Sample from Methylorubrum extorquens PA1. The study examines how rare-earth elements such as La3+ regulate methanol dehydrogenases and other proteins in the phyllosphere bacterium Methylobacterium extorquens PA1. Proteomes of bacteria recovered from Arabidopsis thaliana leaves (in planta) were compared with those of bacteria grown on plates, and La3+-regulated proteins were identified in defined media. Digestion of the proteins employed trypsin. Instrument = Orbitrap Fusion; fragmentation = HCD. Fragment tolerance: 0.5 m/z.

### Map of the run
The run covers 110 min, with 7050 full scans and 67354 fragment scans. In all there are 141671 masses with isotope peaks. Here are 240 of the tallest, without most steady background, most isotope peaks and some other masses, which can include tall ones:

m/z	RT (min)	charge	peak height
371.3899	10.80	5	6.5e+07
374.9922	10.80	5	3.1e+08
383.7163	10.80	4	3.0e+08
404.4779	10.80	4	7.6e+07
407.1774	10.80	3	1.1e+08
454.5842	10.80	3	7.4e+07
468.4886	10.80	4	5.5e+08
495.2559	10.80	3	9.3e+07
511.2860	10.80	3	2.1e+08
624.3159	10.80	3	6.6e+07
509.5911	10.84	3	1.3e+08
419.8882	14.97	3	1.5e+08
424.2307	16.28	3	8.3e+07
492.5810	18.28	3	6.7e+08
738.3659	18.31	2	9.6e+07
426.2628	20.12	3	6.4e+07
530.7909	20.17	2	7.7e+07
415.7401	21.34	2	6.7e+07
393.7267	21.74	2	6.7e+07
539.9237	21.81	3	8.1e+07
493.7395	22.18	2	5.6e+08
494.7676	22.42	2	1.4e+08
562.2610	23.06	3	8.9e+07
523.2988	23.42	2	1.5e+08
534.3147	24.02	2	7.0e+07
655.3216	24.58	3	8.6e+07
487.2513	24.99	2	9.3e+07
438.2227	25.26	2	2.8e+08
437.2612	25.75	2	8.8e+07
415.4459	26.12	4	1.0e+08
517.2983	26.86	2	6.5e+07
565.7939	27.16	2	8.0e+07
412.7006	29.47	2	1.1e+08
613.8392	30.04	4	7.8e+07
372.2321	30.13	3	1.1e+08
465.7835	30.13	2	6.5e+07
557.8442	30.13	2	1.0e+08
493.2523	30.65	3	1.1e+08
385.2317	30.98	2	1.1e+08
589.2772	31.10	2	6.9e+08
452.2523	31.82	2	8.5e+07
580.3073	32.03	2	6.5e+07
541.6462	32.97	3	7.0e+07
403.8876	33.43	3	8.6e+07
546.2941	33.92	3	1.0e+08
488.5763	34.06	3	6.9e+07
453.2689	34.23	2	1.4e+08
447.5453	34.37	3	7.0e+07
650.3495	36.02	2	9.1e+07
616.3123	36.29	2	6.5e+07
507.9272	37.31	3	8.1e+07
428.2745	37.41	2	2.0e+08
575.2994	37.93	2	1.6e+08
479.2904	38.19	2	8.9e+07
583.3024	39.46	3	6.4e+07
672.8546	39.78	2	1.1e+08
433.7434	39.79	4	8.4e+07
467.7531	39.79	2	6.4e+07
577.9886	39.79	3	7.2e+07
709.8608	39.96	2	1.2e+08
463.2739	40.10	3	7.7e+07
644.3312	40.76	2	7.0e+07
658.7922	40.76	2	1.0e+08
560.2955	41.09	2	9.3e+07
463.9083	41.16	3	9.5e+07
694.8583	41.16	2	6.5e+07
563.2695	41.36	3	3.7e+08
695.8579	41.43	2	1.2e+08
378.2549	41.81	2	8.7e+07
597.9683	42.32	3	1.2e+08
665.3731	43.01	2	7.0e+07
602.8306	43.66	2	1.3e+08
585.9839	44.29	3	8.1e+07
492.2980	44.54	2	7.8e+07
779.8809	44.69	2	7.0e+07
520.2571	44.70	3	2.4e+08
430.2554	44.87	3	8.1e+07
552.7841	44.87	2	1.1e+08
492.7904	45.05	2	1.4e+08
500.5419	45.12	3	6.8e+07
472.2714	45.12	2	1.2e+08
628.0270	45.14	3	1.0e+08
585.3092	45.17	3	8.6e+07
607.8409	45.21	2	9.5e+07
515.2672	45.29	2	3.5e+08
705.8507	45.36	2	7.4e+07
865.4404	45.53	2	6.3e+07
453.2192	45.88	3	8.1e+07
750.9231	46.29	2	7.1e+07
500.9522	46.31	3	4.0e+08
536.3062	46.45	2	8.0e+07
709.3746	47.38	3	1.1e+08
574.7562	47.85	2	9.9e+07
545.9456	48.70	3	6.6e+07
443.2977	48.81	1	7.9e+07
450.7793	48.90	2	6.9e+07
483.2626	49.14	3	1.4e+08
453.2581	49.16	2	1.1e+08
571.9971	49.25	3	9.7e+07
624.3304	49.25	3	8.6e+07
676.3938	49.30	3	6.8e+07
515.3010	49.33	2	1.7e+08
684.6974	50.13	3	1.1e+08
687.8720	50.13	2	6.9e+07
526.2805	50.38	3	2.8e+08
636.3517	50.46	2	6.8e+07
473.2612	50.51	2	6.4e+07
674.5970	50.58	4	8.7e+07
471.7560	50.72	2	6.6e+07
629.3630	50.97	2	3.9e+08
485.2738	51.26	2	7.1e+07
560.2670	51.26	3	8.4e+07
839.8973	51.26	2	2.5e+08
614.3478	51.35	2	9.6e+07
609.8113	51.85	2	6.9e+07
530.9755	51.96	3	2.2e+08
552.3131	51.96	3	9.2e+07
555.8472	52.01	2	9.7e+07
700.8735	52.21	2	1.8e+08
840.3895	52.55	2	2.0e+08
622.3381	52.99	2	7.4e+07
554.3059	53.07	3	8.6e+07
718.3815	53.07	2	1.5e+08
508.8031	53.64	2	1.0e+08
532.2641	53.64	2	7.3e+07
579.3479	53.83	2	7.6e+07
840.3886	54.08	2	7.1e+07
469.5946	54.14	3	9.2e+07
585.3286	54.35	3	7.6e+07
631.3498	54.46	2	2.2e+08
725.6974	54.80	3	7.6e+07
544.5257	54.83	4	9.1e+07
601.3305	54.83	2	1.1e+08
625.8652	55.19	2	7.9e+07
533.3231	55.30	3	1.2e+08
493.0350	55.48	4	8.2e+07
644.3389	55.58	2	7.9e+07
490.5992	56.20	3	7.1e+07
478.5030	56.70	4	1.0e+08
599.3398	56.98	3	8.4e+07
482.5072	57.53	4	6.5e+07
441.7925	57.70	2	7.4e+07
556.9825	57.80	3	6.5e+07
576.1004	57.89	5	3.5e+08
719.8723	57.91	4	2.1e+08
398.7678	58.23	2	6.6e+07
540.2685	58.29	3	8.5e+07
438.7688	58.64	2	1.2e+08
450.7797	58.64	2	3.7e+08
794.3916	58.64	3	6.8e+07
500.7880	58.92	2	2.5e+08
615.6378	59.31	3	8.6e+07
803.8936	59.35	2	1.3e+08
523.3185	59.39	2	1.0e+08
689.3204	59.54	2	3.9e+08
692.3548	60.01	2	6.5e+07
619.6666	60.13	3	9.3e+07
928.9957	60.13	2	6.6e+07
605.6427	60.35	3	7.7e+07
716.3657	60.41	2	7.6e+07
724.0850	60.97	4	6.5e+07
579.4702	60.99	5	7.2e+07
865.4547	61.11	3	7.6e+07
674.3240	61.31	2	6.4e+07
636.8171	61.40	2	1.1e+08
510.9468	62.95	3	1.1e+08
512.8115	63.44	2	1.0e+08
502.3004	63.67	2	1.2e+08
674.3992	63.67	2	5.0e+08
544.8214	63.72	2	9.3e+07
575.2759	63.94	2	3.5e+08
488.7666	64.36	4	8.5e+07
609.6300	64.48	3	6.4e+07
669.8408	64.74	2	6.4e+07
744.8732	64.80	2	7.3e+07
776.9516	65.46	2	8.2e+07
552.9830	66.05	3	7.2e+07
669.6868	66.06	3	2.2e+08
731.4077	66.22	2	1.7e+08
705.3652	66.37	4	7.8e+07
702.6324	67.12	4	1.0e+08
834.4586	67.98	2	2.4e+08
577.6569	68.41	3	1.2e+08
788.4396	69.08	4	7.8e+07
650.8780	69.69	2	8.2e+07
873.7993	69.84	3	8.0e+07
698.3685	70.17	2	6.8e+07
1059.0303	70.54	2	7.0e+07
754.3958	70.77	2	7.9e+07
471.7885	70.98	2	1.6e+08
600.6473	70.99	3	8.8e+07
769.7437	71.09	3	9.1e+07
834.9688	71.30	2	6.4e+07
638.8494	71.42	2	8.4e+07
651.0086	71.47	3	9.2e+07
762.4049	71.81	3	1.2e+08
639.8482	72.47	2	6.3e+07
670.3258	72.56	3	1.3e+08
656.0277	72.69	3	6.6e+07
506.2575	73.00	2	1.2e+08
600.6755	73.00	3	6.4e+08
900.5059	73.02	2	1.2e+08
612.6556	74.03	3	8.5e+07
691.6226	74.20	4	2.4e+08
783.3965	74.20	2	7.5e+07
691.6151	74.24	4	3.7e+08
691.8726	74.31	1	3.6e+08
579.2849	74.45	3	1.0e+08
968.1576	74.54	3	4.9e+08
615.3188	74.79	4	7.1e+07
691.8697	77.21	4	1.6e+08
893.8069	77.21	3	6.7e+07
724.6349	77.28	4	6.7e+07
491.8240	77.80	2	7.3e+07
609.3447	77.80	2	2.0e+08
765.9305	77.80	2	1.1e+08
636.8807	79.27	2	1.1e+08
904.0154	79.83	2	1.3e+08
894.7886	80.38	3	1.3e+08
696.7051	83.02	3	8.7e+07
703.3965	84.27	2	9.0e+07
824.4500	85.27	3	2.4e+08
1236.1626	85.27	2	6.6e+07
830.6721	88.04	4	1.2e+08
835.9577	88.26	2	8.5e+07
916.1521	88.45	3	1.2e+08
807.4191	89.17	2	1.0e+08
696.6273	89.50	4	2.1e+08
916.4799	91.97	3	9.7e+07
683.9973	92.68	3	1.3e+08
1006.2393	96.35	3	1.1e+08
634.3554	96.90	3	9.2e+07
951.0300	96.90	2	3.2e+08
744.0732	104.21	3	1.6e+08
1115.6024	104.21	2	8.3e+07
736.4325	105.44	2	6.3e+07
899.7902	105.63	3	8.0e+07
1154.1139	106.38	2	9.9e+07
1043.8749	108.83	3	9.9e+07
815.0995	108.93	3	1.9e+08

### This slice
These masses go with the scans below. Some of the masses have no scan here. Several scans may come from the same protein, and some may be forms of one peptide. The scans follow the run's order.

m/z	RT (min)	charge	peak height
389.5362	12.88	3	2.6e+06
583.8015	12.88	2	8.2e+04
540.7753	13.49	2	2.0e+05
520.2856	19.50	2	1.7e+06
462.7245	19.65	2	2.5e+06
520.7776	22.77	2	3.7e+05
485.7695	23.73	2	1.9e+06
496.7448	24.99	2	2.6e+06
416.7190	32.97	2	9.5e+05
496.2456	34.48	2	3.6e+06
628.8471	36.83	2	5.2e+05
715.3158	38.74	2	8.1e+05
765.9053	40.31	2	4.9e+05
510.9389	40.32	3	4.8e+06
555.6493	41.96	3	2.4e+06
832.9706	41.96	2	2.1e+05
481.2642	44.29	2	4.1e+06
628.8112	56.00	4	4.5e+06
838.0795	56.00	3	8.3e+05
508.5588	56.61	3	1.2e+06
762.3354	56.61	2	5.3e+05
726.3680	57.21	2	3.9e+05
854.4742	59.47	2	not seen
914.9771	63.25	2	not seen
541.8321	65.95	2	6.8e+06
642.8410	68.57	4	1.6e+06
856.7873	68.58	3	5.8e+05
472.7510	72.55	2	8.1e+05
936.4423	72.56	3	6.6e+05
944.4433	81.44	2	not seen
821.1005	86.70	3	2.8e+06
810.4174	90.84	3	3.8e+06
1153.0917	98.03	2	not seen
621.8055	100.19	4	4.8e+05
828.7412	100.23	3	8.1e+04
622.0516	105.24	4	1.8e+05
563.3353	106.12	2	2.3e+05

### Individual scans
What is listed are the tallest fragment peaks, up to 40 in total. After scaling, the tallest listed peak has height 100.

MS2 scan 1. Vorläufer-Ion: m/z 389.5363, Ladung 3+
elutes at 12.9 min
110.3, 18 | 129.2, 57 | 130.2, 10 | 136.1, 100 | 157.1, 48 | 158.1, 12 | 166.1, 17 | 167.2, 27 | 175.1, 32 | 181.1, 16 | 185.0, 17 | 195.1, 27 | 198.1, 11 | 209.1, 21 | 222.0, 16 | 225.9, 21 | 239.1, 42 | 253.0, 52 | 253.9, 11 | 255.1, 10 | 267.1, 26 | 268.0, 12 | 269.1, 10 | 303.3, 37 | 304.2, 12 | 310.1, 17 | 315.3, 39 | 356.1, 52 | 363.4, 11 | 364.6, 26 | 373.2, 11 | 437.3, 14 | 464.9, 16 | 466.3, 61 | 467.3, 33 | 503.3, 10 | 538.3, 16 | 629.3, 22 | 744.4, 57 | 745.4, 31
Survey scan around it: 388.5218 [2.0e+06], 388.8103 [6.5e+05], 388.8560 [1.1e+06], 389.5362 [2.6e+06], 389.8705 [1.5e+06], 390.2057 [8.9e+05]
Best match: THAIDYYKR
Estimated confidence: almost certain
Close rivals: -
Peak assignments: 175.1: y1; 303.3: y2; 466.3: y3; 629.3: y4; 315.3: y4 2+; 744.4: y5; 464.9: y7 2+; 356.1: y8 3+; 239.1: b2; 310.1: b3; 538.3: b5; 157.1: y1-H2O; 136.1: imm. Y; 745.4: y5 iso1

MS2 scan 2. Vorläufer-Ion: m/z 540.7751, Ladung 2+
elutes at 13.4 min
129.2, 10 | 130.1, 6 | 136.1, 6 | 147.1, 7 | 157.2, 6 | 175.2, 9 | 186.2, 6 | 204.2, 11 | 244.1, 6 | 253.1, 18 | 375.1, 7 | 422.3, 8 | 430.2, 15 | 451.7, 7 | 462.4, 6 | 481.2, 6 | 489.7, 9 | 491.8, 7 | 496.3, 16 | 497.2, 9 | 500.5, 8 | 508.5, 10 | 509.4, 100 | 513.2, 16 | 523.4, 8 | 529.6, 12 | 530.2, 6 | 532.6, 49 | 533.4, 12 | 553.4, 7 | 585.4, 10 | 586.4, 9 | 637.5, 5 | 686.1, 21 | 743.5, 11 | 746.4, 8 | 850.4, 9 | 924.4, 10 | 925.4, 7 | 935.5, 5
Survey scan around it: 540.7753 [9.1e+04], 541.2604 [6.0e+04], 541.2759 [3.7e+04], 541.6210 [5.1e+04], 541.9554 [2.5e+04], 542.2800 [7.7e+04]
Best match: RLAEDTYGR
Estimated confidence: highly likely
Close rivals: -
Peak assignments: 175.2: y1; 496.3: y4; 924.4: y8; 585.4: b5; 686.1: b6; 157.2: y1-H2O; 253.1: b2-NH3; 129.2: a1; 136.1: imm. Y; 925.4: y8 iso1

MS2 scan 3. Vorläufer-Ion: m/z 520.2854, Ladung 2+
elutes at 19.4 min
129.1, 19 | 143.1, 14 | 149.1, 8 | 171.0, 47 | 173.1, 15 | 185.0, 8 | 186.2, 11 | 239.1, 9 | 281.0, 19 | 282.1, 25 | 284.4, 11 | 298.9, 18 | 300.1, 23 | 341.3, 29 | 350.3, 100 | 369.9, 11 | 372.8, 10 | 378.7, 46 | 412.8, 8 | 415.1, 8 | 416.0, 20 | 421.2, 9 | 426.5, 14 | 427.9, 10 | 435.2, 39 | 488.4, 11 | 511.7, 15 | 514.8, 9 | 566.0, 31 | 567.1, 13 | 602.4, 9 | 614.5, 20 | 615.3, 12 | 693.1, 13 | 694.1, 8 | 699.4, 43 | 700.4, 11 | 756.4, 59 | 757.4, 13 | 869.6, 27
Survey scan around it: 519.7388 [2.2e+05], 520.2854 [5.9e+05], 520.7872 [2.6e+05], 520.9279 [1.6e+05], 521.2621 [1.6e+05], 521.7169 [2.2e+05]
Best match: VALGPNGQQR
Estimated confidence: almost certain
Close rivals: -
Peak assignments: 488.4: y4; 602.4: y5; 699.4: y6; 350.3: y6 2+; 756.4: y7; 378.7: y7 2+; 869.6: y8; 435.2: y8 2+; 171.0: b2; 284.4: b3; 341.3: b4; 143.1: a2; 700.4: y6 iso1; 757.4: y7 iso1

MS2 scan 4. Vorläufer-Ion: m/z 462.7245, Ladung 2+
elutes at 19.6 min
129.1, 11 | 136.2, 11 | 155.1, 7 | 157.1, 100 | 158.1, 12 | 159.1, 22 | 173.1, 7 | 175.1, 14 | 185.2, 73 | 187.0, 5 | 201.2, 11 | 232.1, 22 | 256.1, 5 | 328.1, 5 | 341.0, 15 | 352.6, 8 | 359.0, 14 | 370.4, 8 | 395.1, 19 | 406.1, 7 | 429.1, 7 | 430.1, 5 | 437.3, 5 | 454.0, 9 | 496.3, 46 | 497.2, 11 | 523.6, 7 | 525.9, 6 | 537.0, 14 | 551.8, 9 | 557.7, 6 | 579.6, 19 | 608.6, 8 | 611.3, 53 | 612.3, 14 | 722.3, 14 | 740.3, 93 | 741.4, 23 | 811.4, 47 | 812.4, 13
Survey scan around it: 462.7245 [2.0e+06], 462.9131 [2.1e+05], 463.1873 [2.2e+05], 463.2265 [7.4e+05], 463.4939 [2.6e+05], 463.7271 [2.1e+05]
Against scan 2, this peptide measures about 156.10 Da lighter. Recurring here: that scan's y1 and y4. Shifted by that mass: that scan's b5 to 429.1 (b4 here).
Best match: LAEDTYGR
Estimated confidence: almost certain
Close rivals: -
Peak assignments: 175.1: y1; 232.1: y2; 395.1: y3; 496.3: y4; 611.3: y5; 740.3: y6; 811.4: y7; 406.1: y7 2+; 185.2: b2; 429.1: b4; 157.1: a2; 722.3: y6-H2O or a7; 454.0: precursor-H2O 2+; 136.2: imm. Y; 497.2: y4 iso1; 612.3: y5 iso1; 741.4: y6 iso1; 812.4: y7 iso1

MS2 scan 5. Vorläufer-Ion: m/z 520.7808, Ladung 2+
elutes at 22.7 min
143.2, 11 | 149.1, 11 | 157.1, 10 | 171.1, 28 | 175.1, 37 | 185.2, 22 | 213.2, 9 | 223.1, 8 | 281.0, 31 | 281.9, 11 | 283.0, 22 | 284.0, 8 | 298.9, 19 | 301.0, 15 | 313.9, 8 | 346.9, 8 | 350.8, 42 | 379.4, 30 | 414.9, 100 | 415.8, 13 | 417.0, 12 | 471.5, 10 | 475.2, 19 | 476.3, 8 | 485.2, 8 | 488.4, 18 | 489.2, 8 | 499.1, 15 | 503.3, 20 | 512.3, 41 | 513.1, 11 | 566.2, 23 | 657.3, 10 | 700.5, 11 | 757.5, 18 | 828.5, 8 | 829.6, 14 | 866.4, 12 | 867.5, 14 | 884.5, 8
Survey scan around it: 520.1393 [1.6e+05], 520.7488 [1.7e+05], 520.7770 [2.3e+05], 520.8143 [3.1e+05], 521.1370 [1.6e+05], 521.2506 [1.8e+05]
Best match: VALGPN(+0.98)GQQR
Estimated confidence: about even
Close rivals: HKMRANGAR - less likely; VALGPNGQQ(+0.98)R - less likely
Peak assignments (top candidate): 175.1: y1; 488.4: y4; 700.5: y6; 350.8: y6 2+; 757.5: y7; 379.4: y7 2+; 471.5: y9 2+; 171.1: b2; 866.4: b9; 157.1: y1-H2O; 143.2: a2

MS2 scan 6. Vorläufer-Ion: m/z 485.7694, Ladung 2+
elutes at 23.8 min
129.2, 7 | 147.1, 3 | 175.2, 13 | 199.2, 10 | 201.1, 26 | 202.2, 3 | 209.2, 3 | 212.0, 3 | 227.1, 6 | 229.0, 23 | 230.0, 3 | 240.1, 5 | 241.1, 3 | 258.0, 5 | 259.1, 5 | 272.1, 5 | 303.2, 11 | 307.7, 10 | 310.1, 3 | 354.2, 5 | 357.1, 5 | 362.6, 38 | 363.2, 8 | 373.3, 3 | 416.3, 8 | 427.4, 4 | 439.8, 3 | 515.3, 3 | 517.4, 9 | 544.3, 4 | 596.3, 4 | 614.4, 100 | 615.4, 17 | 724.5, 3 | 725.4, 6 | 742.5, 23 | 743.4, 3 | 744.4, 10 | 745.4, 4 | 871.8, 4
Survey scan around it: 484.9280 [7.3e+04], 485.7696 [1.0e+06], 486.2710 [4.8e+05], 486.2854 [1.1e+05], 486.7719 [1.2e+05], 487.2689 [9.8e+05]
Best match: VEQPTLQR
Estimated confidence: almost certain
Close rivals: -
Peak assignments: 175.2: y1; 303.2: y2; 416.3: y3; 517.4: y4; 614.4: y5; 307.7: y5 2+; 742.5: y6; 229.0: b2; 357.1: b3; 596.3: y5-H2O; 724.5: y6-H2O; 725.4: y6-NH3; 201.1: a2; 615.4: y5 iso1; 743.4: y6 iso1

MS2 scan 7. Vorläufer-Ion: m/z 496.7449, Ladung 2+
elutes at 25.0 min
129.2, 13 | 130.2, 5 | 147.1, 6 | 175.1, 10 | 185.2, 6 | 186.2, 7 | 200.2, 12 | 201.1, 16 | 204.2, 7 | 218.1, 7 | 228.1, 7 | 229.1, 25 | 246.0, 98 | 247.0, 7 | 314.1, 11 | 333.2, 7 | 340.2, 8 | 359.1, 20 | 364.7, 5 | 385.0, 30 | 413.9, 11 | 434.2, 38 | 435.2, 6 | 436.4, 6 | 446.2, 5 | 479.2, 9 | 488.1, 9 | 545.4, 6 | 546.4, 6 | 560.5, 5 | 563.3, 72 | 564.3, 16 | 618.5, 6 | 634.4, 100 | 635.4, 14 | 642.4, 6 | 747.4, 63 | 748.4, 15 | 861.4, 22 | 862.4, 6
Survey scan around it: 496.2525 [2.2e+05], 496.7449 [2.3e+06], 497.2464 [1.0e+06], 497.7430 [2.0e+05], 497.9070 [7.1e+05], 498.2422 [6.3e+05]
Best match: MNLAETGTR
Estimated confidence: almost certain
Close rivals: -
Peak assignments: 175.1: y1; 333.2: y3; 434.2: y4; 563.3: y5; 634.4: y6; 747.4: y7; 861.4: y8; 246.0: b2; 359.1: b3; 545.4: y5-H2O; 228.1: b2-H2O; 229.1: b2-NH3; 642.4: b6-H2O; 218.1: a2; 488.1: precursor-H2O 2+; 435.2: y4 iso1; 564.3: y5 iso1; 635.4: y6 iso1; 748.4: y7 iso1; 862.4: y8 iso1

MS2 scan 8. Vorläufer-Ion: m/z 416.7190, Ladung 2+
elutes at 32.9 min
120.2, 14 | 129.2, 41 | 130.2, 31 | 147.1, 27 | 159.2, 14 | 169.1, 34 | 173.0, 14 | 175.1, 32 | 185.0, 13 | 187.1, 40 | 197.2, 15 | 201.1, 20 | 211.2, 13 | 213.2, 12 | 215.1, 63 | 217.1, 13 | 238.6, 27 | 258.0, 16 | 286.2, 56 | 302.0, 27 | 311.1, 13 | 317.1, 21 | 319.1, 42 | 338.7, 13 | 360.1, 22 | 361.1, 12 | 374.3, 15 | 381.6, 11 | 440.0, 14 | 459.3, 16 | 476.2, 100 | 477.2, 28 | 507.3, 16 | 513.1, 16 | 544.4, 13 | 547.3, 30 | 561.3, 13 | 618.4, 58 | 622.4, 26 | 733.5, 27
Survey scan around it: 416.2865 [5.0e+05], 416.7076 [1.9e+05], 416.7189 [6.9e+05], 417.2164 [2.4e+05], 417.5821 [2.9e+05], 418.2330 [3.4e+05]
Best match: VDAAPFGR
Estimated confidence: almost certain
Close rivals: -
Peak assignments: 175.1: y1; 476.2: y4; 547.3: y5; 618.4: y6; 733.5: y7; 215.1: b2; 286.2: b3; 459.3: y4-NH3; 197.2: b2-H2O; 187.1: a2; 120.2: imm. F; 477.2: y4 iso1

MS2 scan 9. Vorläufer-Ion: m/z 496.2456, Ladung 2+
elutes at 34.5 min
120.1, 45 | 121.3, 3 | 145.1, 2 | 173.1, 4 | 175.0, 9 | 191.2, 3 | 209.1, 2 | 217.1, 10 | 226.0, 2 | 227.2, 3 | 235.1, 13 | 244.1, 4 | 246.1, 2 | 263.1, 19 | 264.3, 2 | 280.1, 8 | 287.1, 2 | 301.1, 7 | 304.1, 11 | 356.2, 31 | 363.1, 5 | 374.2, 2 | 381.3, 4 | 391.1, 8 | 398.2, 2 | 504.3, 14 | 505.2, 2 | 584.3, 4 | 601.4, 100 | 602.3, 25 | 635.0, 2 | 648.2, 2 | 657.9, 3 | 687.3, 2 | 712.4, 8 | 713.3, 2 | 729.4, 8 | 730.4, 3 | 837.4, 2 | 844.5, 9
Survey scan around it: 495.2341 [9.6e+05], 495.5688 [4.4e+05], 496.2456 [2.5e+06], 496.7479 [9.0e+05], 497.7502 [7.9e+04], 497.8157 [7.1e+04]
Best match: FDQPSIER
Estimated confidence: almost certain
Close rivals: -
Peak assignments: 175.0: y1; 304.1: y2; 504.3: y4; 601.4: y5; 301.1: y5 2+; 729.4: y6; 844.5: y7; 263.1: b2; 391.1: b3; 287.1: y2-NH3; 584.3: y5-NH3; 712.4: y6-NH3; 356.2: y6-H2O 2+; 246.1: b2-NH3; 374.2: b3-NH3; 235.1: a2; 363.1: a3; 505.2: y4 iso1; 602.3: y5 iso1; 713.3: y6-NH3 iso1; 730.4: y6 iso1

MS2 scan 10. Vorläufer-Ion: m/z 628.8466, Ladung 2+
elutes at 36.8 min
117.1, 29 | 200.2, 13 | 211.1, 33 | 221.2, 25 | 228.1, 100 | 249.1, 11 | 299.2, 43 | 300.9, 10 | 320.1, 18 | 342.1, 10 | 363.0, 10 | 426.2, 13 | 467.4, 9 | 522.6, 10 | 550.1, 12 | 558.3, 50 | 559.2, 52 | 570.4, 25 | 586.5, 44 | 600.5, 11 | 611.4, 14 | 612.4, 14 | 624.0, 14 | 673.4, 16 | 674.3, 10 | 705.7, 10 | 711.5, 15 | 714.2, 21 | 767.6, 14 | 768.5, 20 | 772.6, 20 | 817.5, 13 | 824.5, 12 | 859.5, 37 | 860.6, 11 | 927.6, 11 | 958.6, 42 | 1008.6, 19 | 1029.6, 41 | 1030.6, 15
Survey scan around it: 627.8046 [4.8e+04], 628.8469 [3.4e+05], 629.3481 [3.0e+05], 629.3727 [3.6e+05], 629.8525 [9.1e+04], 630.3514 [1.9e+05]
Best match: VQAVSVNPVDTK
Estimated confidence: almost certain
Close rivals: -
Peak assignments: 363.0: y3; 559.2: y5; 673.4: y6; 772.6: y7; 859.5: y8; 958.6: y9; 1029.6: y10; 228.1: b2; 299.2: b3; 211.1: b2-NH3; 467.4: b5-H2O; 200.2: a2; 860.6: y8 iso1; 1030.6: y10 iso1

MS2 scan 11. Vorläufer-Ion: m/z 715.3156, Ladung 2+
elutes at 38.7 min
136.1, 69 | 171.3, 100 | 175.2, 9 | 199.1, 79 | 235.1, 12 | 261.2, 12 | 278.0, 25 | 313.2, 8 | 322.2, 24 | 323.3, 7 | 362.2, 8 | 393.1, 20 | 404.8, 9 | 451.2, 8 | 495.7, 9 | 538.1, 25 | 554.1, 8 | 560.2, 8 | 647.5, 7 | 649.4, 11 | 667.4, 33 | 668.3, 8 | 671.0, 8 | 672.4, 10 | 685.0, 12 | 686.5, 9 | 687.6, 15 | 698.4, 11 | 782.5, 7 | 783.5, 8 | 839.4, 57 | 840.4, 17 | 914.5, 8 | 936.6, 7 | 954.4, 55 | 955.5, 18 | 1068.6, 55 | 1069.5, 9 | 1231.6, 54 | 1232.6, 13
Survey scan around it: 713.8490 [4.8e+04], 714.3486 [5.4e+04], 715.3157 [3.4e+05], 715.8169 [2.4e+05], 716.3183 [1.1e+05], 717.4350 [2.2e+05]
Best match: VVYNDGDESEFR
Estimated confidence: almost certain
Close rivals: -
Peak assignments: 175.2: y1; 322.2: y2; 451.2: y3; 538.1: y4; 667.4: y5; 782.5: y6; 839.4: y7; 954.4: y8; 1068.6: y9; 1231.6: y10; 199.1: b2; 362.2: b3; 649.4: y5-H2O; 936.6: y8-H2O; 171.3: a2; 136.1: imm. Y; 668.3: y5 iso1; 840.4: y7 iso1; 955.5: y8 iso1; 1069.5: y9 iso1; 1232.6: y10 iso1

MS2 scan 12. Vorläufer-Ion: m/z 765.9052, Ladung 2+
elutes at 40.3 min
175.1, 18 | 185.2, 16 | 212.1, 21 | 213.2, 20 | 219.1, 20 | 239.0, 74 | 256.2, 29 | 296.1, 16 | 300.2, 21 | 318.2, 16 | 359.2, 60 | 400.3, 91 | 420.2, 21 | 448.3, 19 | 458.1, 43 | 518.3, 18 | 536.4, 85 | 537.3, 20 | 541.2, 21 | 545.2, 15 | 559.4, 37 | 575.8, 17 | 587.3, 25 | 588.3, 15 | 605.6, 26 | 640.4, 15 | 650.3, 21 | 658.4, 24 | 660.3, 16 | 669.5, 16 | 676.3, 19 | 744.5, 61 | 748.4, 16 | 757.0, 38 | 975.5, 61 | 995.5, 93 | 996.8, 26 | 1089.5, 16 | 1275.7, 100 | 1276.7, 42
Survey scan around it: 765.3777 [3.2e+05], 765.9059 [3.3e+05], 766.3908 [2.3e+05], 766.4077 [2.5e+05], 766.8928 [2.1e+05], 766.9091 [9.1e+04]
Best match: VRPAVAGDGGDITFR
Estimated confidence: highly likely
Close rivals: -
Peak assignments: 175.1: y1; 536.4: y4; 1275.7: y13; 256.2: b2; 995.5: b11; 605.6: b13 2+; 518.3: y4-H2O; 1089.5: y11-H2O; 239.0: b2-NH3; 748.4: b8-H2O or y7-NH3; 757.0: precursor-H2O 2+; 537.3: y4 iso1; 1276.7: y13 iso1

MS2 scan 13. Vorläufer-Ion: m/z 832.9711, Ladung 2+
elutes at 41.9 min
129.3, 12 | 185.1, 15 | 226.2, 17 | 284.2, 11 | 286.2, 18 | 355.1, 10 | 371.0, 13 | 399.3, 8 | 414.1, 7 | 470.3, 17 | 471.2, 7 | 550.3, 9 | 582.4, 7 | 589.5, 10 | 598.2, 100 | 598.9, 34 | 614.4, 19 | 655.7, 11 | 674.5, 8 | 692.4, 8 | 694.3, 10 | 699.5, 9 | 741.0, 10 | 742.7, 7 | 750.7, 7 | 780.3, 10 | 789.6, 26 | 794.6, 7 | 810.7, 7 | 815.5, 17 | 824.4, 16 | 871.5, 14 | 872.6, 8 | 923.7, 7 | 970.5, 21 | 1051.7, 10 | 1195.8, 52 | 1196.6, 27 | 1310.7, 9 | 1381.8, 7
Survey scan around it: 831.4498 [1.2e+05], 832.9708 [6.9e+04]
Compared with scan 6, this peptide measures about 694.40 Da heavier. Recurring here: scan 6's y5. Shifted by that mass: scan 6's b2 to 923.7 (b9 here), b3 to 1051.7 (b10 here).
Best match: IAVADPKVEQPTLQR
Estimated confidence: almost certain
Close rivals: -
Peak assignments: 614.4: y5; 871.5: y7; 970.5: y8; 1195.8: y10; 598.2: y10 2+; 1310.7: y11; 1381.8: y12; 741.0: y13 2+; 185.1: b2; 284.2: b3; 355.1: b4; 470.3: b5; 794.6: b8; 923.7: b9; 1051.7: b10; 286.2: y2-NH3; 399.3: y3-NH3; 589.5: y10-H2O 2+; 550.3: y9 2+ or b6-NH3; 471.2: b5 iso1; 872.6: y7 iso1; 1196.6: y10 iso1

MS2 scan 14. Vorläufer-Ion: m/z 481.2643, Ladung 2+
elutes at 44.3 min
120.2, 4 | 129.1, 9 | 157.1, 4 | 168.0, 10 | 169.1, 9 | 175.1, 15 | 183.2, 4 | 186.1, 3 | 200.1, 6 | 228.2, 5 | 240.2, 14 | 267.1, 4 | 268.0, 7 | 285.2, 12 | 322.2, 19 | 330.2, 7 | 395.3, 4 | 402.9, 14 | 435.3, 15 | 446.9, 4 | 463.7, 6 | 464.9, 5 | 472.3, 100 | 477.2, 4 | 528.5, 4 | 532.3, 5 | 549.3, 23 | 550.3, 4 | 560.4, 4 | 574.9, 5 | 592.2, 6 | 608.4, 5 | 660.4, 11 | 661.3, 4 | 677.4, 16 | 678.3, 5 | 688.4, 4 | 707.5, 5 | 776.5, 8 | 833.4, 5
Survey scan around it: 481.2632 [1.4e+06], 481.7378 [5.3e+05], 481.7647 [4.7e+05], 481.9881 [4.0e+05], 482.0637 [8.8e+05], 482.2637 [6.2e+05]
Best match: QGVQNLFR
Estimated confidence: almost certain
Close rivals: -
Peak assignments: 175.1: y1; 322.2: y2; 435.3: y3; 549.3: y4; 677.4: y5; 776.5: y6; 833.4: y7; 186.1: b2; 285.2: b3; 157.1: y1-H2O; 532.3: y4-NH3; 660.4: y5-NH3; 168.0: b2-H2O; 267.1: b3-H2O; 395.3: b4-H2O; 472.3: precursor-H2O 2+; 120.2: imm. F; 550.3: y4 iso1; 661.3: y5-NH3 iso1; 678.3: y5 iso1

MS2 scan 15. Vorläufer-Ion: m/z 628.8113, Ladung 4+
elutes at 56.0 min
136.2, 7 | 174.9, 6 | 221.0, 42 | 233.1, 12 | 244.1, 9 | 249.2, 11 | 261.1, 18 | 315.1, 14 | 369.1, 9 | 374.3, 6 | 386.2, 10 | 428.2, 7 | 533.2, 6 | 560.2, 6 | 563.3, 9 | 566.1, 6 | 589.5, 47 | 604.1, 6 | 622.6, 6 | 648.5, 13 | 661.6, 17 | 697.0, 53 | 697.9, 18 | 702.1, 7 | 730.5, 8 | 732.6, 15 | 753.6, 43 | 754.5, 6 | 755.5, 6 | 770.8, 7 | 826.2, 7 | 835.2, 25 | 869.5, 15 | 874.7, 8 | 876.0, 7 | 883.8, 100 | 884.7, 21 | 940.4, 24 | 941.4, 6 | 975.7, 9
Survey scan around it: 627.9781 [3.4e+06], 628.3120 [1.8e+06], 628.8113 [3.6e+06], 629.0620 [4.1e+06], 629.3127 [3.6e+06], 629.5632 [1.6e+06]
Best match: TFANEALPYIADEHAHSATLANR
Estimated confidence: almost certain
Close rivals: -
Peak assignments: 732.6: y7; 869.5: y8; 604.1: y11 2+; 661.6: y12 2+; 697.0: y13 2+; 753.6: y14 2+; 835.2: y15 2+; 883.8: y16 2+; 589.5: y16 3+; 975.7: y18 2+; 755.5: y21 3+; 249.2: b2; 563.3: b5; 374.3: b7 2+; 826.2: y15-H2O 2+; 874.7: y16-H2O 2+; 730.5: b7-NH3; 221.0: a2; 940.4: y17 2+ or y9; 136.2: imm. Y

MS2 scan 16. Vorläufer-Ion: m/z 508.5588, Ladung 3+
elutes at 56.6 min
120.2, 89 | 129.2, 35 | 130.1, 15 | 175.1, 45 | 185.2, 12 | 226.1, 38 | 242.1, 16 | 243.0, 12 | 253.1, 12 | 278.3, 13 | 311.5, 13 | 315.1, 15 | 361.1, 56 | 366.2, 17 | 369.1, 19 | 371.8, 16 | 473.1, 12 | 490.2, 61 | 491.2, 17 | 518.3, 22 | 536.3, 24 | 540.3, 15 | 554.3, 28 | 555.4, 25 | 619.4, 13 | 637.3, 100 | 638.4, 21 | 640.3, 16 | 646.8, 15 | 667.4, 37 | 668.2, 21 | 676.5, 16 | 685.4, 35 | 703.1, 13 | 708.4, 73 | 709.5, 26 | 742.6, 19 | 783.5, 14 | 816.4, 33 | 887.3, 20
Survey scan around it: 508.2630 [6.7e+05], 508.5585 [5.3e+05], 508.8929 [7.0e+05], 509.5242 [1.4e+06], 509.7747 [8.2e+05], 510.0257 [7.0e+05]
Best match: DHLSTMMAFEADR
Estimated confidence: almost certain
Close rivals: -
Peak assignments: 175.1: y1; 361.1: y3; 490.2: y4; 637.3: y5; 708.4: y6; 253.1: b2; 366.2: b3; 554.3: b5; 685.4: b6; 816.4: b7; 887.3: b8; 619.4: y5-H2O; 536.3: y9 2+ or b5-H2O; 120.2: imm. F; 491.2: y4 iso1; 638.4: y5 iso1; 709.5: y6 iso1

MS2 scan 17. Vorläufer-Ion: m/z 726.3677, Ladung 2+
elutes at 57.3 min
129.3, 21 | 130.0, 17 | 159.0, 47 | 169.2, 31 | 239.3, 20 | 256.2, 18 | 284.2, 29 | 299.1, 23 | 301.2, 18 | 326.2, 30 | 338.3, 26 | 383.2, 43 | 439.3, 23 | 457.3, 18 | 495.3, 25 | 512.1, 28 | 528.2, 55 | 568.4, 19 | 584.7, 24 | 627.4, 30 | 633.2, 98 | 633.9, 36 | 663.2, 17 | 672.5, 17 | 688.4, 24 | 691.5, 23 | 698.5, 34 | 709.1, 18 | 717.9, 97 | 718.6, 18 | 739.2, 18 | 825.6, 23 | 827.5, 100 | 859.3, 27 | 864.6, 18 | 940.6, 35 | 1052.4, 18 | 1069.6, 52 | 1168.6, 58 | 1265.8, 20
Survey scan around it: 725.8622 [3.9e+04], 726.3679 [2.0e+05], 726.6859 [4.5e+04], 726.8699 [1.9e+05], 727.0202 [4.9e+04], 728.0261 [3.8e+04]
Best match: WPVEIEAVTHDR
Estimated confidence: almost certain
Close rivals: -
Peak assignments: 528.2: y4; 627.4: y5; 698.5: y6; 827.5: y7; 940.6: y8; 1069.6: y9; 1168.6: y10; 1265.8: y11; 633.2: y11 2+; 284.2: b2; 383.2: b3; 512.1: b4; 825.6: b7; 256.2: a2

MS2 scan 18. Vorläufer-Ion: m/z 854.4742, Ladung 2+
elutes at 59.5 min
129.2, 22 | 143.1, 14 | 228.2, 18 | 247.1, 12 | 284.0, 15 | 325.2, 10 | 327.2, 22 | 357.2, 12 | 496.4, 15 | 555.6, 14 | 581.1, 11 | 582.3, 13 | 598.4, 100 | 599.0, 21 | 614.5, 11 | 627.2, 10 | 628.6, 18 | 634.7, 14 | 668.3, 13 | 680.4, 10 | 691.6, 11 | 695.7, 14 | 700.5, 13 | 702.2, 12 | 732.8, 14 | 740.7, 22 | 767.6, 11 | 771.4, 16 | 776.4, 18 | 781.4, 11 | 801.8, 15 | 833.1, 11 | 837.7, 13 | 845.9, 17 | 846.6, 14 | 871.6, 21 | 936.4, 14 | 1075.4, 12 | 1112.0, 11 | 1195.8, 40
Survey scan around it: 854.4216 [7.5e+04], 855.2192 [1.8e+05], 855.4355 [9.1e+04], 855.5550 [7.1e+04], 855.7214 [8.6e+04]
Relative to scan 13, this peptide measures about 43.01 Da heavier. The peaks in common include that scan's y5, y7, y10 and y10 2+. Moved by the same mass: scan 13's b2 to 228.2, b3 to 327.2, b8 to 837.7.
Best match: (+43.01)-IAVADPKVEQPTLQR
Estimated confidence: more likely than not
Close rivals: -
Peak assignments: 614.5: y5; 871.6: y7; 1195.8: y10; 598.4: y10 2+; 691.6: y12 2+; 776.4: y14 2+; 228.2: b2; 327.2: b3; 837.7: b8; 129.2: a1; 582.3: a6; 767.6: b14 2+ or y14-H2O 2+; 845.9: precursor-H2O 2+

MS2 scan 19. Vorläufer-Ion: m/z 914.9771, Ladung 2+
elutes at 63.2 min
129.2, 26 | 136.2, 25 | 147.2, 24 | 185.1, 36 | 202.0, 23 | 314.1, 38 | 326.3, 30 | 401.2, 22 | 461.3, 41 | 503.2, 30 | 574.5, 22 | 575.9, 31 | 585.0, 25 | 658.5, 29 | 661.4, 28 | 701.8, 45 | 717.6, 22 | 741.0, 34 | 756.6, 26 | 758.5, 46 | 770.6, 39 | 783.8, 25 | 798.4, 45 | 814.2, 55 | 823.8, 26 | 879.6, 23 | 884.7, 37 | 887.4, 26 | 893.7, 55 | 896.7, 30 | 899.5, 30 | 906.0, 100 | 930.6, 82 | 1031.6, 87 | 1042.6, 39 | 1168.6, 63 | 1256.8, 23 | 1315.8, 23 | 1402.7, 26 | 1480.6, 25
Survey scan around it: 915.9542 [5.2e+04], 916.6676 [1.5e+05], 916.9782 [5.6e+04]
Best match: AIELSFHTGPDSIGGSLK
Estimated confidence: almost certain
Close rivals: -
Peak assignments: 147.2: y1; 461.3: y5; 574.5: y6; 930.6: y10; 1031.6: y11; 1168.6: y12; 1315.8: y13; 658.5: y13 2+; 1402.7: y14; 701.8: y14 2+; 758.5: y15 2+; 879.6: y17 2+; 185.1: b2; 314.1: b3; 798.4: b7; 899.5: b8; 129.2: y1-H2O; 585.0: y12 2+ or b11 2+; 661.4: y7 or b6; 906.0: precursor-H2O 2+

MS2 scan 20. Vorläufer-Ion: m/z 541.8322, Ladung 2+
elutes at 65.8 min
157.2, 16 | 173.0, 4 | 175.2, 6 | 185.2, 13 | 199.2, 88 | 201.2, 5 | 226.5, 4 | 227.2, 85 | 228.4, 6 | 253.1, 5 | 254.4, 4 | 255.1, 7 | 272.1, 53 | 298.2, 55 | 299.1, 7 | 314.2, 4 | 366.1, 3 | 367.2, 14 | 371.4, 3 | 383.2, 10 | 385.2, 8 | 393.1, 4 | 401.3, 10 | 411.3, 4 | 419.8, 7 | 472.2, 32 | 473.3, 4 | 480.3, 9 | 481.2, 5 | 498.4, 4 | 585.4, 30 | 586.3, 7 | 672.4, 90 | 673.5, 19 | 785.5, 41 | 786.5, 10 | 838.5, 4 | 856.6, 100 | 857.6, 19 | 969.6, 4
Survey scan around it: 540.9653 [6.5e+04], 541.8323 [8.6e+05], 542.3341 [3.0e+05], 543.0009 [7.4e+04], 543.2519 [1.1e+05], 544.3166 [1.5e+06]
Best match: LLALSLAEPR
Estimated confidence: almost certain
Close rivals: -
Peak assignments: 175.2: y1; 272.1: y2; 401.3: y3; 472.2: y4; 585.4: y5; 672.4: y6; 785.5: y7; 856.6: y8; 969.6: y9; 227.2: b2; 298.2: b3; 411.3: b4; 498.4: b5; 157.2: y1-H2O; 255.1: y2-NH3; 383.2: y3-H2O; 838.5: y8-H2O; 419.8: y8-H2O 2+; 480.3: b5-H2O; 199.2: a2; 473.3: y4 iso1; 586.3: y5 iso1; 673.5: y6 iso1; 786.5: y7 iso1; 857.6: y8 iso1

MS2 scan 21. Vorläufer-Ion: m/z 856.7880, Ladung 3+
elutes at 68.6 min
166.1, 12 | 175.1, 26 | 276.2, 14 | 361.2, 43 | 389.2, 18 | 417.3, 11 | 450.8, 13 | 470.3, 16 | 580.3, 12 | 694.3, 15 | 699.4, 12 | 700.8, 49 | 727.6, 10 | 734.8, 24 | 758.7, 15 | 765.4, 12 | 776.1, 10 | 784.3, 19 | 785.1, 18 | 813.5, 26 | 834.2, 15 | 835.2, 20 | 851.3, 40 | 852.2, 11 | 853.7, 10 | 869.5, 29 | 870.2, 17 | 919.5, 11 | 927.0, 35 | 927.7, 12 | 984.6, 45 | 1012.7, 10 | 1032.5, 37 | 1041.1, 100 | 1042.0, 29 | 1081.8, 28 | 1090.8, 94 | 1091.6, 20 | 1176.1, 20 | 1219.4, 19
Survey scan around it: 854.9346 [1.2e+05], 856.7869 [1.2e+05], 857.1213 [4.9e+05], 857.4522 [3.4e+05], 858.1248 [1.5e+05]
Best match: MSGLVLDDAVVAPERDVVLEERR
Estimated confidence: almost certain
Close rivals: -
Peak assignments: 175.1: y1; 166.1: y2 2+; 450.8: y7 2+; 734.8: y12 2+; 834.2: y14 2+; 869.5: y15 2+; 580.3: y15 3+; 927.0: y16 2+; 984.6: y17 2+; 1041.1: y18 2+; 1090.8: y19 2+; 727.6: y19 3+; 765.4: y20 3+; 1176.1: y21 2+; 1219.4: y22 2+; 276.2: b3; 389.2: b4; 835.2: b16 2+; 1081.8: y19-H2O 2+; 470.3: b5-H2O; 361.2: a4; 699.4: y11 2+ or b14 2+; 813.5: b8-H2O or y22 3+

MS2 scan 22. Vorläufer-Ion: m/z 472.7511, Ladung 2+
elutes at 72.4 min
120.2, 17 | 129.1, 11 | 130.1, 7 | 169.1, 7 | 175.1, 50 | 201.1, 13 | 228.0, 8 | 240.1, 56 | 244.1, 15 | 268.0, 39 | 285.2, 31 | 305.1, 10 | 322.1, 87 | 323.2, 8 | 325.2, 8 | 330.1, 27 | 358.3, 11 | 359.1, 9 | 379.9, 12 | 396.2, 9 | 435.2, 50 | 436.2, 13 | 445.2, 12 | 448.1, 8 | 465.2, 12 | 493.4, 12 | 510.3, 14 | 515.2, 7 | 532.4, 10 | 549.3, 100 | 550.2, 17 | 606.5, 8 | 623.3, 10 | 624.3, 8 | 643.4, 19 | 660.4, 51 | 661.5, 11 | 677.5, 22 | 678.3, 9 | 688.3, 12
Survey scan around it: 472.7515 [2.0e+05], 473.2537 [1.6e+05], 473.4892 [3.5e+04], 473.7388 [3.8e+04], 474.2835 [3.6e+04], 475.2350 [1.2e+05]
Compared with scan 14, the neutral mass is about 17.03 Da lighter. Shared peaks include that scan's y1, y2, y3, y4 and y5. Moved by the same mass: scan 14's b2 to 169.1, b3 to 268.0.
Best match: (-17.03)-QGVQNLFR
Estimated confidence: almost certain
Close rivals: -
Peak assignments: 175.1: y1; 322.1: y2; 435.2: y3; 549.3: y4; 677.5: y5; 169.1: b2; 268.0: b3; 396.2: b4; 510.3: b5; 623.3: b6; 532.4: y4-NH3; 240.1: a3; 120.2: imm. F; 436.2: y3 iso1; 550.2: y4 iso1; 678.3: y5 iso1

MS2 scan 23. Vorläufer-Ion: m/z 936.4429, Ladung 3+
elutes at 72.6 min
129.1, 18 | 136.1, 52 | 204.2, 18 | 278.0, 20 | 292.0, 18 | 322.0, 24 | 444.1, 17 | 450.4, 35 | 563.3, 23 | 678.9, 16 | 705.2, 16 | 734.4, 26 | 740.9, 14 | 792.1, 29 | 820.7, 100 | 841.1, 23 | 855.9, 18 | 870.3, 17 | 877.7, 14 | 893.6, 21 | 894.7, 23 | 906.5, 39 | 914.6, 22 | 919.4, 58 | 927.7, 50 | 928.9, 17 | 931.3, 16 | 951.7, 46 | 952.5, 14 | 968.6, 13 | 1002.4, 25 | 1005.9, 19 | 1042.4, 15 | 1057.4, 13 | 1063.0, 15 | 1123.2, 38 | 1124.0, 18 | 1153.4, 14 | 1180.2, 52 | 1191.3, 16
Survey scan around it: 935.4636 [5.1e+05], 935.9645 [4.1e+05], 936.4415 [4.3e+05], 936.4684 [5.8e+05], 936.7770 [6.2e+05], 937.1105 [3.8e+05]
Best match: TGYQIDEVYVGPVNQSHWGQDVMGK
Estimated confidence: highly likely
Close rivals: -
Peak assignments: 204.2: y2; 734.4: y7; 1057.4: y9; 792.1: y14 2+; 820.7: y15 2+; 870.3: y16 2+; 951.7: y17 2+; 1123.2: y20 2+; 322.0: b3; 450.4: b4; 563.3: b5; 906.5: b8; 129.1: y1-H2O; 136.1: imm. Y

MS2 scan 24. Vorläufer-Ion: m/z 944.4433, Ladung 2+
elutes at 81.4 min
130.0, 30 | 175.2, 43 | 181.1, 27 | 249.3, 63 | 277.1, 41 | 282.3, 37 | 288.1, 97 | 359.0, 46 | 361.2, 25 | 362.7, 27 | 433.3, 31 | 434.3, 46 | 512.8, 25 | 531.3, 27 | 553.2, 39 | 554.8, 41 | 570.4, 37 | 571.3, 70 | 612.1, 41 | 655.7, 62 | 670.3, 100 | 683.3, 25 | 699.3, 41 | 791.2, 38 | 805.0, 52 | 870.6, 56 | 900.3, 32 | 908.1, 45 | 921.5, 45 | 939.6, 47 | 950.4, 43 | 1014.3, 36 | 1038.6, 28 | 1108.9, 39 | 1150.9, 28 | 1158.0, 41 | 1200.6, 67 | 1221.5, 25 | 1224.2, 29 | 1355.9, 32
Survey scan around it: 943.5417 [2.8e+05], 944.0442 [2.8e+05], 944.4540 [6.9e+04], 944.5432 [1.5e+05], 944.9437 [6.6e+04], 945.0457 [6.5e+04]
Best match: (+43.01)-LMAETVYSSDSQSSLAR
Estimated confidence: less likely
Close rivals: -
Peak assignments: 175.2: y1; 950.4: y9; 1200.6: y11; 288.1: b2; 571.3: b5-H2O; 670.3: b6-H2O; 359.0: b3 or y3

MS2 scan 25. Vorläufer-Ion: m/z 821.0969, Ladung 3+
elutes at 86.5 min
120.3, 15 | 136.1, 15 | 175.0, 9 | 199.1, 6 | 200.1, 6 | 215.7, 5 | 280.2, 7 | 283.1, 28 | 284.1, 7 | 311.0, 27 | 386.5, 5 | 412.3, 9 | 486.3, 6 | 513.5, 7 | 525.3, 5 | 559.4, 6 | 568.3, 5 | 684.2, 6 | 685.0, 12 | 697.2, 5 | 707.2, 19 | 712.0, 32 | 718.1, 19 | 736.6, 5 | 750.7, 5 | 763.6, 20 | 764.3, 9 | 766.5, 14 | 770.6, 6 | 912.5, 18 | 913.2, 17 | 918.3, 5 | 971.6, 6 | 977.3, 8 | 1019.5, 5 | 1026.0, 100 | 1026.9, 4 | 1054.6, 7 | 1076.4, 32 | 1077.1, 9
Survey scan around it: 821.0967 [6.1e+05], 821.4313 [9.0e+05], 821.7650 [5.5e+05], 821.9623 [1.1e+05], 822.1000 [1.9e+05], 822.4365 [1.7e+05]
Best match: FYTPENAILVVAGDVTPDEVRR
Estimated confidence: almost certain
Close rivals: -
Peak assignments: 175.0: y1; 215.7: y3 2+; 559.4: y4; 280.2: y4 2+; 971.6: y8; 486.3: y8 2+; 707.2: y13 2+; 763.6: y14 2+; 912.5: y17 2+; 977.3: y18 2+; 1026.0: y19 2+; 684.2: y19 3+; 1076.4: y20 2+; 718.1: y20 3+; 311.0: b2; 712.0: y20-H2O 3+; 918.3: b8-H2O; 283.1: a2; 136.1: imm. Y

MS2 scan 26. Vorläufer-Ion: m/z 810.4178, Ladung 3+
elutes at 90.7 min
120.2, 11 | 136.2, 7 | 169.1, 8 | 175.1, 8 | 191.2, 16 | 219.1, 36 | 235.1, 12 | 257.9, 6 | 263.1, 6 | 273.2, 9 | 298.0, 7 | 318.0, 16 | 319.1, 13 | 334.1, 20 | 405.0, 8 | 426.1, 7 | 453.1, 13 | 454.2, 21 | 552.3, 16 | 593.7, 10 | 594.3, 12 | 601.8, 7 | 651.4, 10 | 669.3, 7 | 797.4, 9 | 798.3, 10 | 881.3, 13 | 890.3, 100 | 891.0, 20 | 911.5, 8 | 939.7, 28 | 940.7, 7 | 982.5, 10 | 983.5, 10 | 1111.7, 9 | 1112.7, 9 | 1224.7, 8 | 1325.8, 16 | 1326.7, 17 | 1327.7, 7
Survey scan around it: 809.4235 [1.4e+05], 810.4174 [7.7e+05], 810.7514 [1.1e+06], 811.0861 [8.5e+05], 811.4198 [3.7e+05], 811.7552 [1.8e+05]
Best match: FAVYAVPAEGVTLEALEEHIDR
Estimated confidence: almost certain
Close rivals: -
Peak assignments: 175.1: y1; 669.3: y5; 798.3: y6; 911.5: y7; 982.5: y8; 1111.7: y9; 1224.7: y10; 1325.8: y11; 890.3: y16 2+; 593.7: y16 3+; 939.7: y17 2+; 219.1: b2; 318.0: b3; 552.3: b5; 273.2: y2-NH3; 594.3: b12-H2O 2+; 191.2: a2; 651.4: b6 or y5-H2O; 797.4: y14-NH3 2+ or y14-H2O 2+; 120.2: imm. F; 136.2: imm. Y; 1326.7: y11 iso1

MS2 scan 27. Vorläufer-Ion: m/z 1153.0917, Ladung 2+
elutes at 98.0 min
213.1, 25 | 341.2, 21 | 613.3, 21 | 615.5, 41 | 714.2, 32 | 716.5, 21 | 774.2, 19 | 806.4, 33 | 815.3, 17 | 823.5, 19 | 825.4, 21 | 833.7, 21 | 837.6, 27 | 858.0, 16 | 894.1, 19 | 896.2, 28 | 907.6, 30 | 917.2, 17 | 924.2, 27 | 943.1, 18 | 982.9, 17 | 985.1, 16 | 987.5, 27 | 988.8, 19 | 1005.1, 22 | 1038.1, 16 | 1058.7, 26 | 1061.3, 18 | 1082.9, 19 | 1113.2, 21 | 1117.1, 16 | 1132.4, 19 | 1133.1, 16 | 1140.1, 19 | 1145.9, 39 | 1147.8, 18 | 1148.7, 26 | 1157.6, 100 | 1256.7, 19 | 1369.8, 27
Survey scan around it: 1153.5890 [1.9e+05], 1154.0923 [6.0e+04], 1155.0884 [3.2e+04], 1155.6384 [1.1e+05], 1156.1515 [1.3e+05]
Best match: FYTPENAILVVAGDVTPDEVR
Estimated confidence: highly likely
Close rivals: -
Peak assignments: 615.5: y5; 716.5: y6; 987.5: y9; 1058.7: y10; 1157.6: y11; 1256.7: y12; 1369.8: y13; 823.5: b7; 1148.7: b10; 806.4: b7-NH3

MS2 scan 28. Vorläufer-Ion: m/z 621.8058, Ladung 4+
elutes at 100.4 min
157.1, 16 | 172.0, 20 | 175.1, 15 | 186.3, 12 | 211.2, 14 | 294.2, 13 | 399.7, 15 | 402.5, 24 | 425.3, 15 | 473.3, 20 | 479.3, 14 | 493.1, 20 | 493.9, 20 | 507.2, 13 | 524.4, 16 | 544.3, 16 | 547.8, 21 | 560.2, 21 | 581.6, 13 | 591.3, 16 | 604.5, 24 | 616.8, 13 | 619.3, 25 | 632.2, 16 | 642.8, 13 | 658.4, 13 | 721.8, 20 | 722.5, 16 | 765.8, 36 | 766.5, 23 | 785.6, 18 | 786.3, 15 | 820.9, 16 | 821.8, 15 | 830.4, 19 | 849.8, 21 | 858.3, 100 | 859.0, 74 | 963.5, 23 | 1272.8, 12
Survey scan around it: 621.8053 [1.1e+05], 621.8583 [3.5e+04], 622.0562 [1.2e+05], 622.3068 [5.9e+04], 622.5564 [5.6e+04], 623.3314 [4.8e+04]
Best match: NGSADDPIGQSGIAHFLEHLMFK
Estimated confidence: highly likely
Close rivals: -
Peak assignments: 294.2: y2; 425.3: y3; 1272.8: y10; 721.8: y12 2+; 765.8: y13 2+; 858.3: y15 2+; 172.0: b2; 560.2: b6; 658.4: y5-NH3; 642.8: b14 2+ or y17 3+

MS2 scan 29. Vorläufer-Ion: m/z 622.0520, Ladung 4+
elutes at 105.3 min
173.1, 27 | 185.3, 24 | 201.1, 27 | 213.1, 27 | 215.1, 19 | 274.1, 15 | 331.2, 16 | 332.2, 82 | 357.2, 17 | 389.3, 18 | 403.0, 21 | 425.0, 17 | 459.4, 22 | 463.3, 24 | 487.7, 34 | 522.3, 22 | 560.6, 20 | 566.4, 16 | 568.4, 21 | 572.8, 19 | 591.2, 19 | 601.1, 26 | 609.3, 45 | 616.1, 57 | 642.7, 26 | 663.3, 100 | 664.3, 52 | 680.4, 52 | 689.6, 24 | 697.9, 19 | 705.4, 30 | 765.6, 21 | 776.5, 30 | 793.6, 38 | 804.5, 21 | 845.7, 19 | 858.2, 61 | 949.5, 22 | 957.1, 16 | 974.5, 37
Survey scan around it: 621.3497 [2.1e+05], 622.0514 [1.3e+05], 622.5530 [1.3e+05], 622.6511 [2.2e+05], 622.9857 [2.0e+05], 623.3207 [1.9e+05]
Best match: N(+0.98)GSADDPIGQSGIAHFLEHLMFK
Estimated confidence: more likely than not
Close rivals: NGSADDPIGQ(+0.98)SGIAHFLEHLMFK - less likely
Peak assignments (top candidate): 213.1: y3 2+; 804.5: y6; 403.0: y6 2+; 459.4: y7 2+; 765.6: y13 2+; 858.2: y15 2+; 173.1: b2; 331.2: b4; 522.3: b11 2+; 974.5: b19 2+; 642.7: b14 2+ or y17 3+

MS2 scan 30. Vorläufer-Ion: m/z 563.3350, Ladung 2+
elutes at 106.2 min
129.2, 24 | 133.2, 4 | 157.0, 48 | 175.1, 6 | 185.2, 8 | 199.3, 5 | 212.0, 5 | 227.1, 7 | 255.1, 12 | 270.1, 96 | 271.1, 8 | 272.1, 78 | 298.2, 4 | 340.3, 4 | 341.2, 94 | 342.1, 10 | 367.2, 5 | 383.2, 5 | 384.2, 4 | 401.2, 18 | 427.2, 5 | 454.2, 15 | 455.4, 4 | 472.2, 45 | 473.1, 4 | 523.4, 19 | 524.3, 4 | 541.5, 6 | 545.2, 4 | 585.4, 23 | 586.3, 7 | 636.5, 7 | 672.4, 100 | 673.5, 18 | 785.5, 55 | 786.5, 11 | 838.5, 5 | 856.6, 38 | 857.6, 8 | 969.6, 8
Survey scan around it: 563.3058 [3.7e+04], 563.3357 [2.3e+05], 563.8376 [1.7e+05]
Relative to scan 20, the neutral mass is about 43.01 Da heavier. The peaks in common include scan 20's y2, y3, y4, y5, y6, y7, y8 and y9. Moved by the same mass: that scan's b2 to 270.1, b3 to 341.2, b4 to 454.2, b5 to 541.5.
Best match: (+43.01)-LLALSLAEPR
Estimated confidence: highly likely
Close rivals: -
Peak assignments: 175.1: y1; 272.1: y2; 401.2: y3; 472.2: y4; 585.4: y5; 672.4: y6; 785.5: y7; 856.6: y8; 969.6: y9; 157.0: b1; 270.1: b2; 341.2: b3; 454.2: b4; 541.5: b5; 255.1: y2-NH3; 383.2: y3-H2O; 838.5: y8-H2O; 523.4: b5-H2O; 636.5: b6-H2O; 129.2: a1; 473.1: y4 iso1; 524.3: b5-H2O iso1; 586.3: y5 iso1; 673.5: y6 iso1; 786.5: y7 iso1; 857.6: y8 iso1

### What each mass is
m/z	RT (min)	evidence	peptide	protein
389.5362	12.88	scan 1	THAIDYYKR	pqqE
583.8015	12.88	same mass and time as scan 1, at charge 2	THAIDYYKR	pqqE
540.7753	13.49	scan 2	RLAEDTYGR	pqqE
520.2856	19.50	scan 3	VALGPNGQQR	DUF4142 domain-containing protein (A0A2N9AI62)
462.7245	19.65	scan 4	LAEDTYGR	pqqE
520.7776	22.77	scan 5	VALGPN(+0.98)GQQR (only a guess)	DUF4142 domain-containing protein (A0A2N9AI62), if the peptide is right
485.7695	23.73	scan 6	VEQPTLQR	pqqE
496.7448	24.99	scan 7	MNLAETGTR	pqqE
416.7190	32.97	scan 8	VDAAPFGR	pqqE
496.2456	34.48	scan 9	FDQPSIER	pqqE
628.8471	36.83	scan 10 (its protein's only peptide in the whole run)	VQAVSVNPVDTK	Zinc-type alcohol dehydrogenase-like protein (A0AAX3WMY8) (rests on one peptide)
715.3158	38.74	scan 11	VVYNDGDESEFR	Argininosuccinate lyase (A0AAX3WIJ0)
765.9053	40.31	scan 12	VRPAVAGDGGDITFR	NifU family protein (A0A1S1P615)
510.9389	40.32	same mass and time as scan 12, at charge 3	VRPAVAGDGGDITFR	NifU family protein (A0A1S1P615)
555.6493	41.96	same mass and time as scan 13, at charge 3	IAVADPKVEQPTLQR	pqqE
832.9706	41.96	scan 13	IAVADPKVEQPTLQR	pqqE
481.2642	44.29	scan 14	QGVQNLFR	NifU family protein (A0A1S1P615)
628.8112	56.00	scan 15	TFANEALPYIADEHAHSATLANR	DUF4142 domain-containing protein (A0A2N9AI62)
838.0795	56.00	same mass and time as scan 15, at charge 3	TFANEALPYIADEHAHSATLANR	DUF4142 domain-containing protein (A0A2N9AI62)
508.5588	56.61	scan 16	DHLSTMMAFEADR	pqqE
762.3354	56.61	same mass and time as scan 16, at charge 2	DHLSTMMAFEADR	pqqE
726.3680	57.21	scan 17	WPVEIEAVTHDR	pqqE
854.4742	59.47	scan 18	(+43.01)-IAVADPKVEQPTLQR (uncertain)	pqqE, if the peptide is right
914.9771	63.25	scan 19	AIELSFHTGPDSIGGSLK	pqqE
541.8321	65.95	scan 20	LLALSLAEPR	pqqE
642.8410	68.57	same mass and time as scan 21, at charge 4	MSGLVLDDAVVAPERDVVLEERR	pqqE
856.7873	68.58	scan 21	MSGLVLDDAVVAPERDVVLEERR	pqqE
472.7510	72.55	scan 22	(-17.03)-QGVQNLFR	NifU family protein (A0A1S1P615)
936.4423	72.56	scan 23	TGYQIDEVYVGPVNQSHWGQDVMGK	Argininosuccinate lyase (A0AAX3WIJ0)
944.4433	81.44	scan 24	(+43.01)-LMAETVYSSDSQSSLAR (only a guess)	pqqE, if the peptide is right
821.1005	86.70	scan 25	FYTPENAILVVAGDVTPDEVRR	pqqE
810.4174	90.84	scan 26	FAVYAVPAEGVTLEALEEHIDR	pqqE
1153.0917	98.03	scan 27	FYTPENAILVVAGDVTPDEVR	pqqE
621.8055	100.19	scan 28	NGSADDPIGQSGIAHFLEHLMFK	pqqE
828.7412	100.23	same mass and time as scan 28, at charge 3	NGSADDPIGQSGIAHFLEHLMFK	pqqE
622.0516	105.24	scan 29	N(+0.98)GSADDPIGQSGIAHFLEHLMFK (uncertain)	pqqE, if the peptide is right
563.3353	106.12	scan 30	(+43.01)-LLALSLAEPR	pqqE

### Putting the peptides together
- Scans 1, 2, 4, 6, 7, 8, 9, 13, 16, 17, 19, 20, 21, 25, 26, 27, 28 and 30: 17 peptides of Protease (pqqE, Q49145, Methylorubrum extorquens). These scans cover residues 56-63, 101-123, 162-197, 239-277, 301-315, 376-397, 452-463, 518-526, 604-621 and 633-650 of its 709 residues. Scans 18, 24 and 29 may belong here too.
- Scans 3 and 15: 2 peptides of DUF4142 domain-containing protein (TK0001_0432, A0A2N9AI62, Methylorubrum extorquens). These scans cover residues 158-167 and 213-235 of its 238 residues. Scan 5 may belong here too.
- Scans 11 and 23: 2 peptides of Argininosuccinate lyase (KEC54_03350, A0AAX3WIJ0, Methylorubrum extorquens). These scans cover residues 35-59 and 85-96 of its 122 residues.
- Scans 12, 14 and 22: 2 peptides of NifU family protein (BK022_10480, A0A1S1P615, Methylorubrum extorquens). These scans cover residues 128-142 and 169-176 of its 188 residues.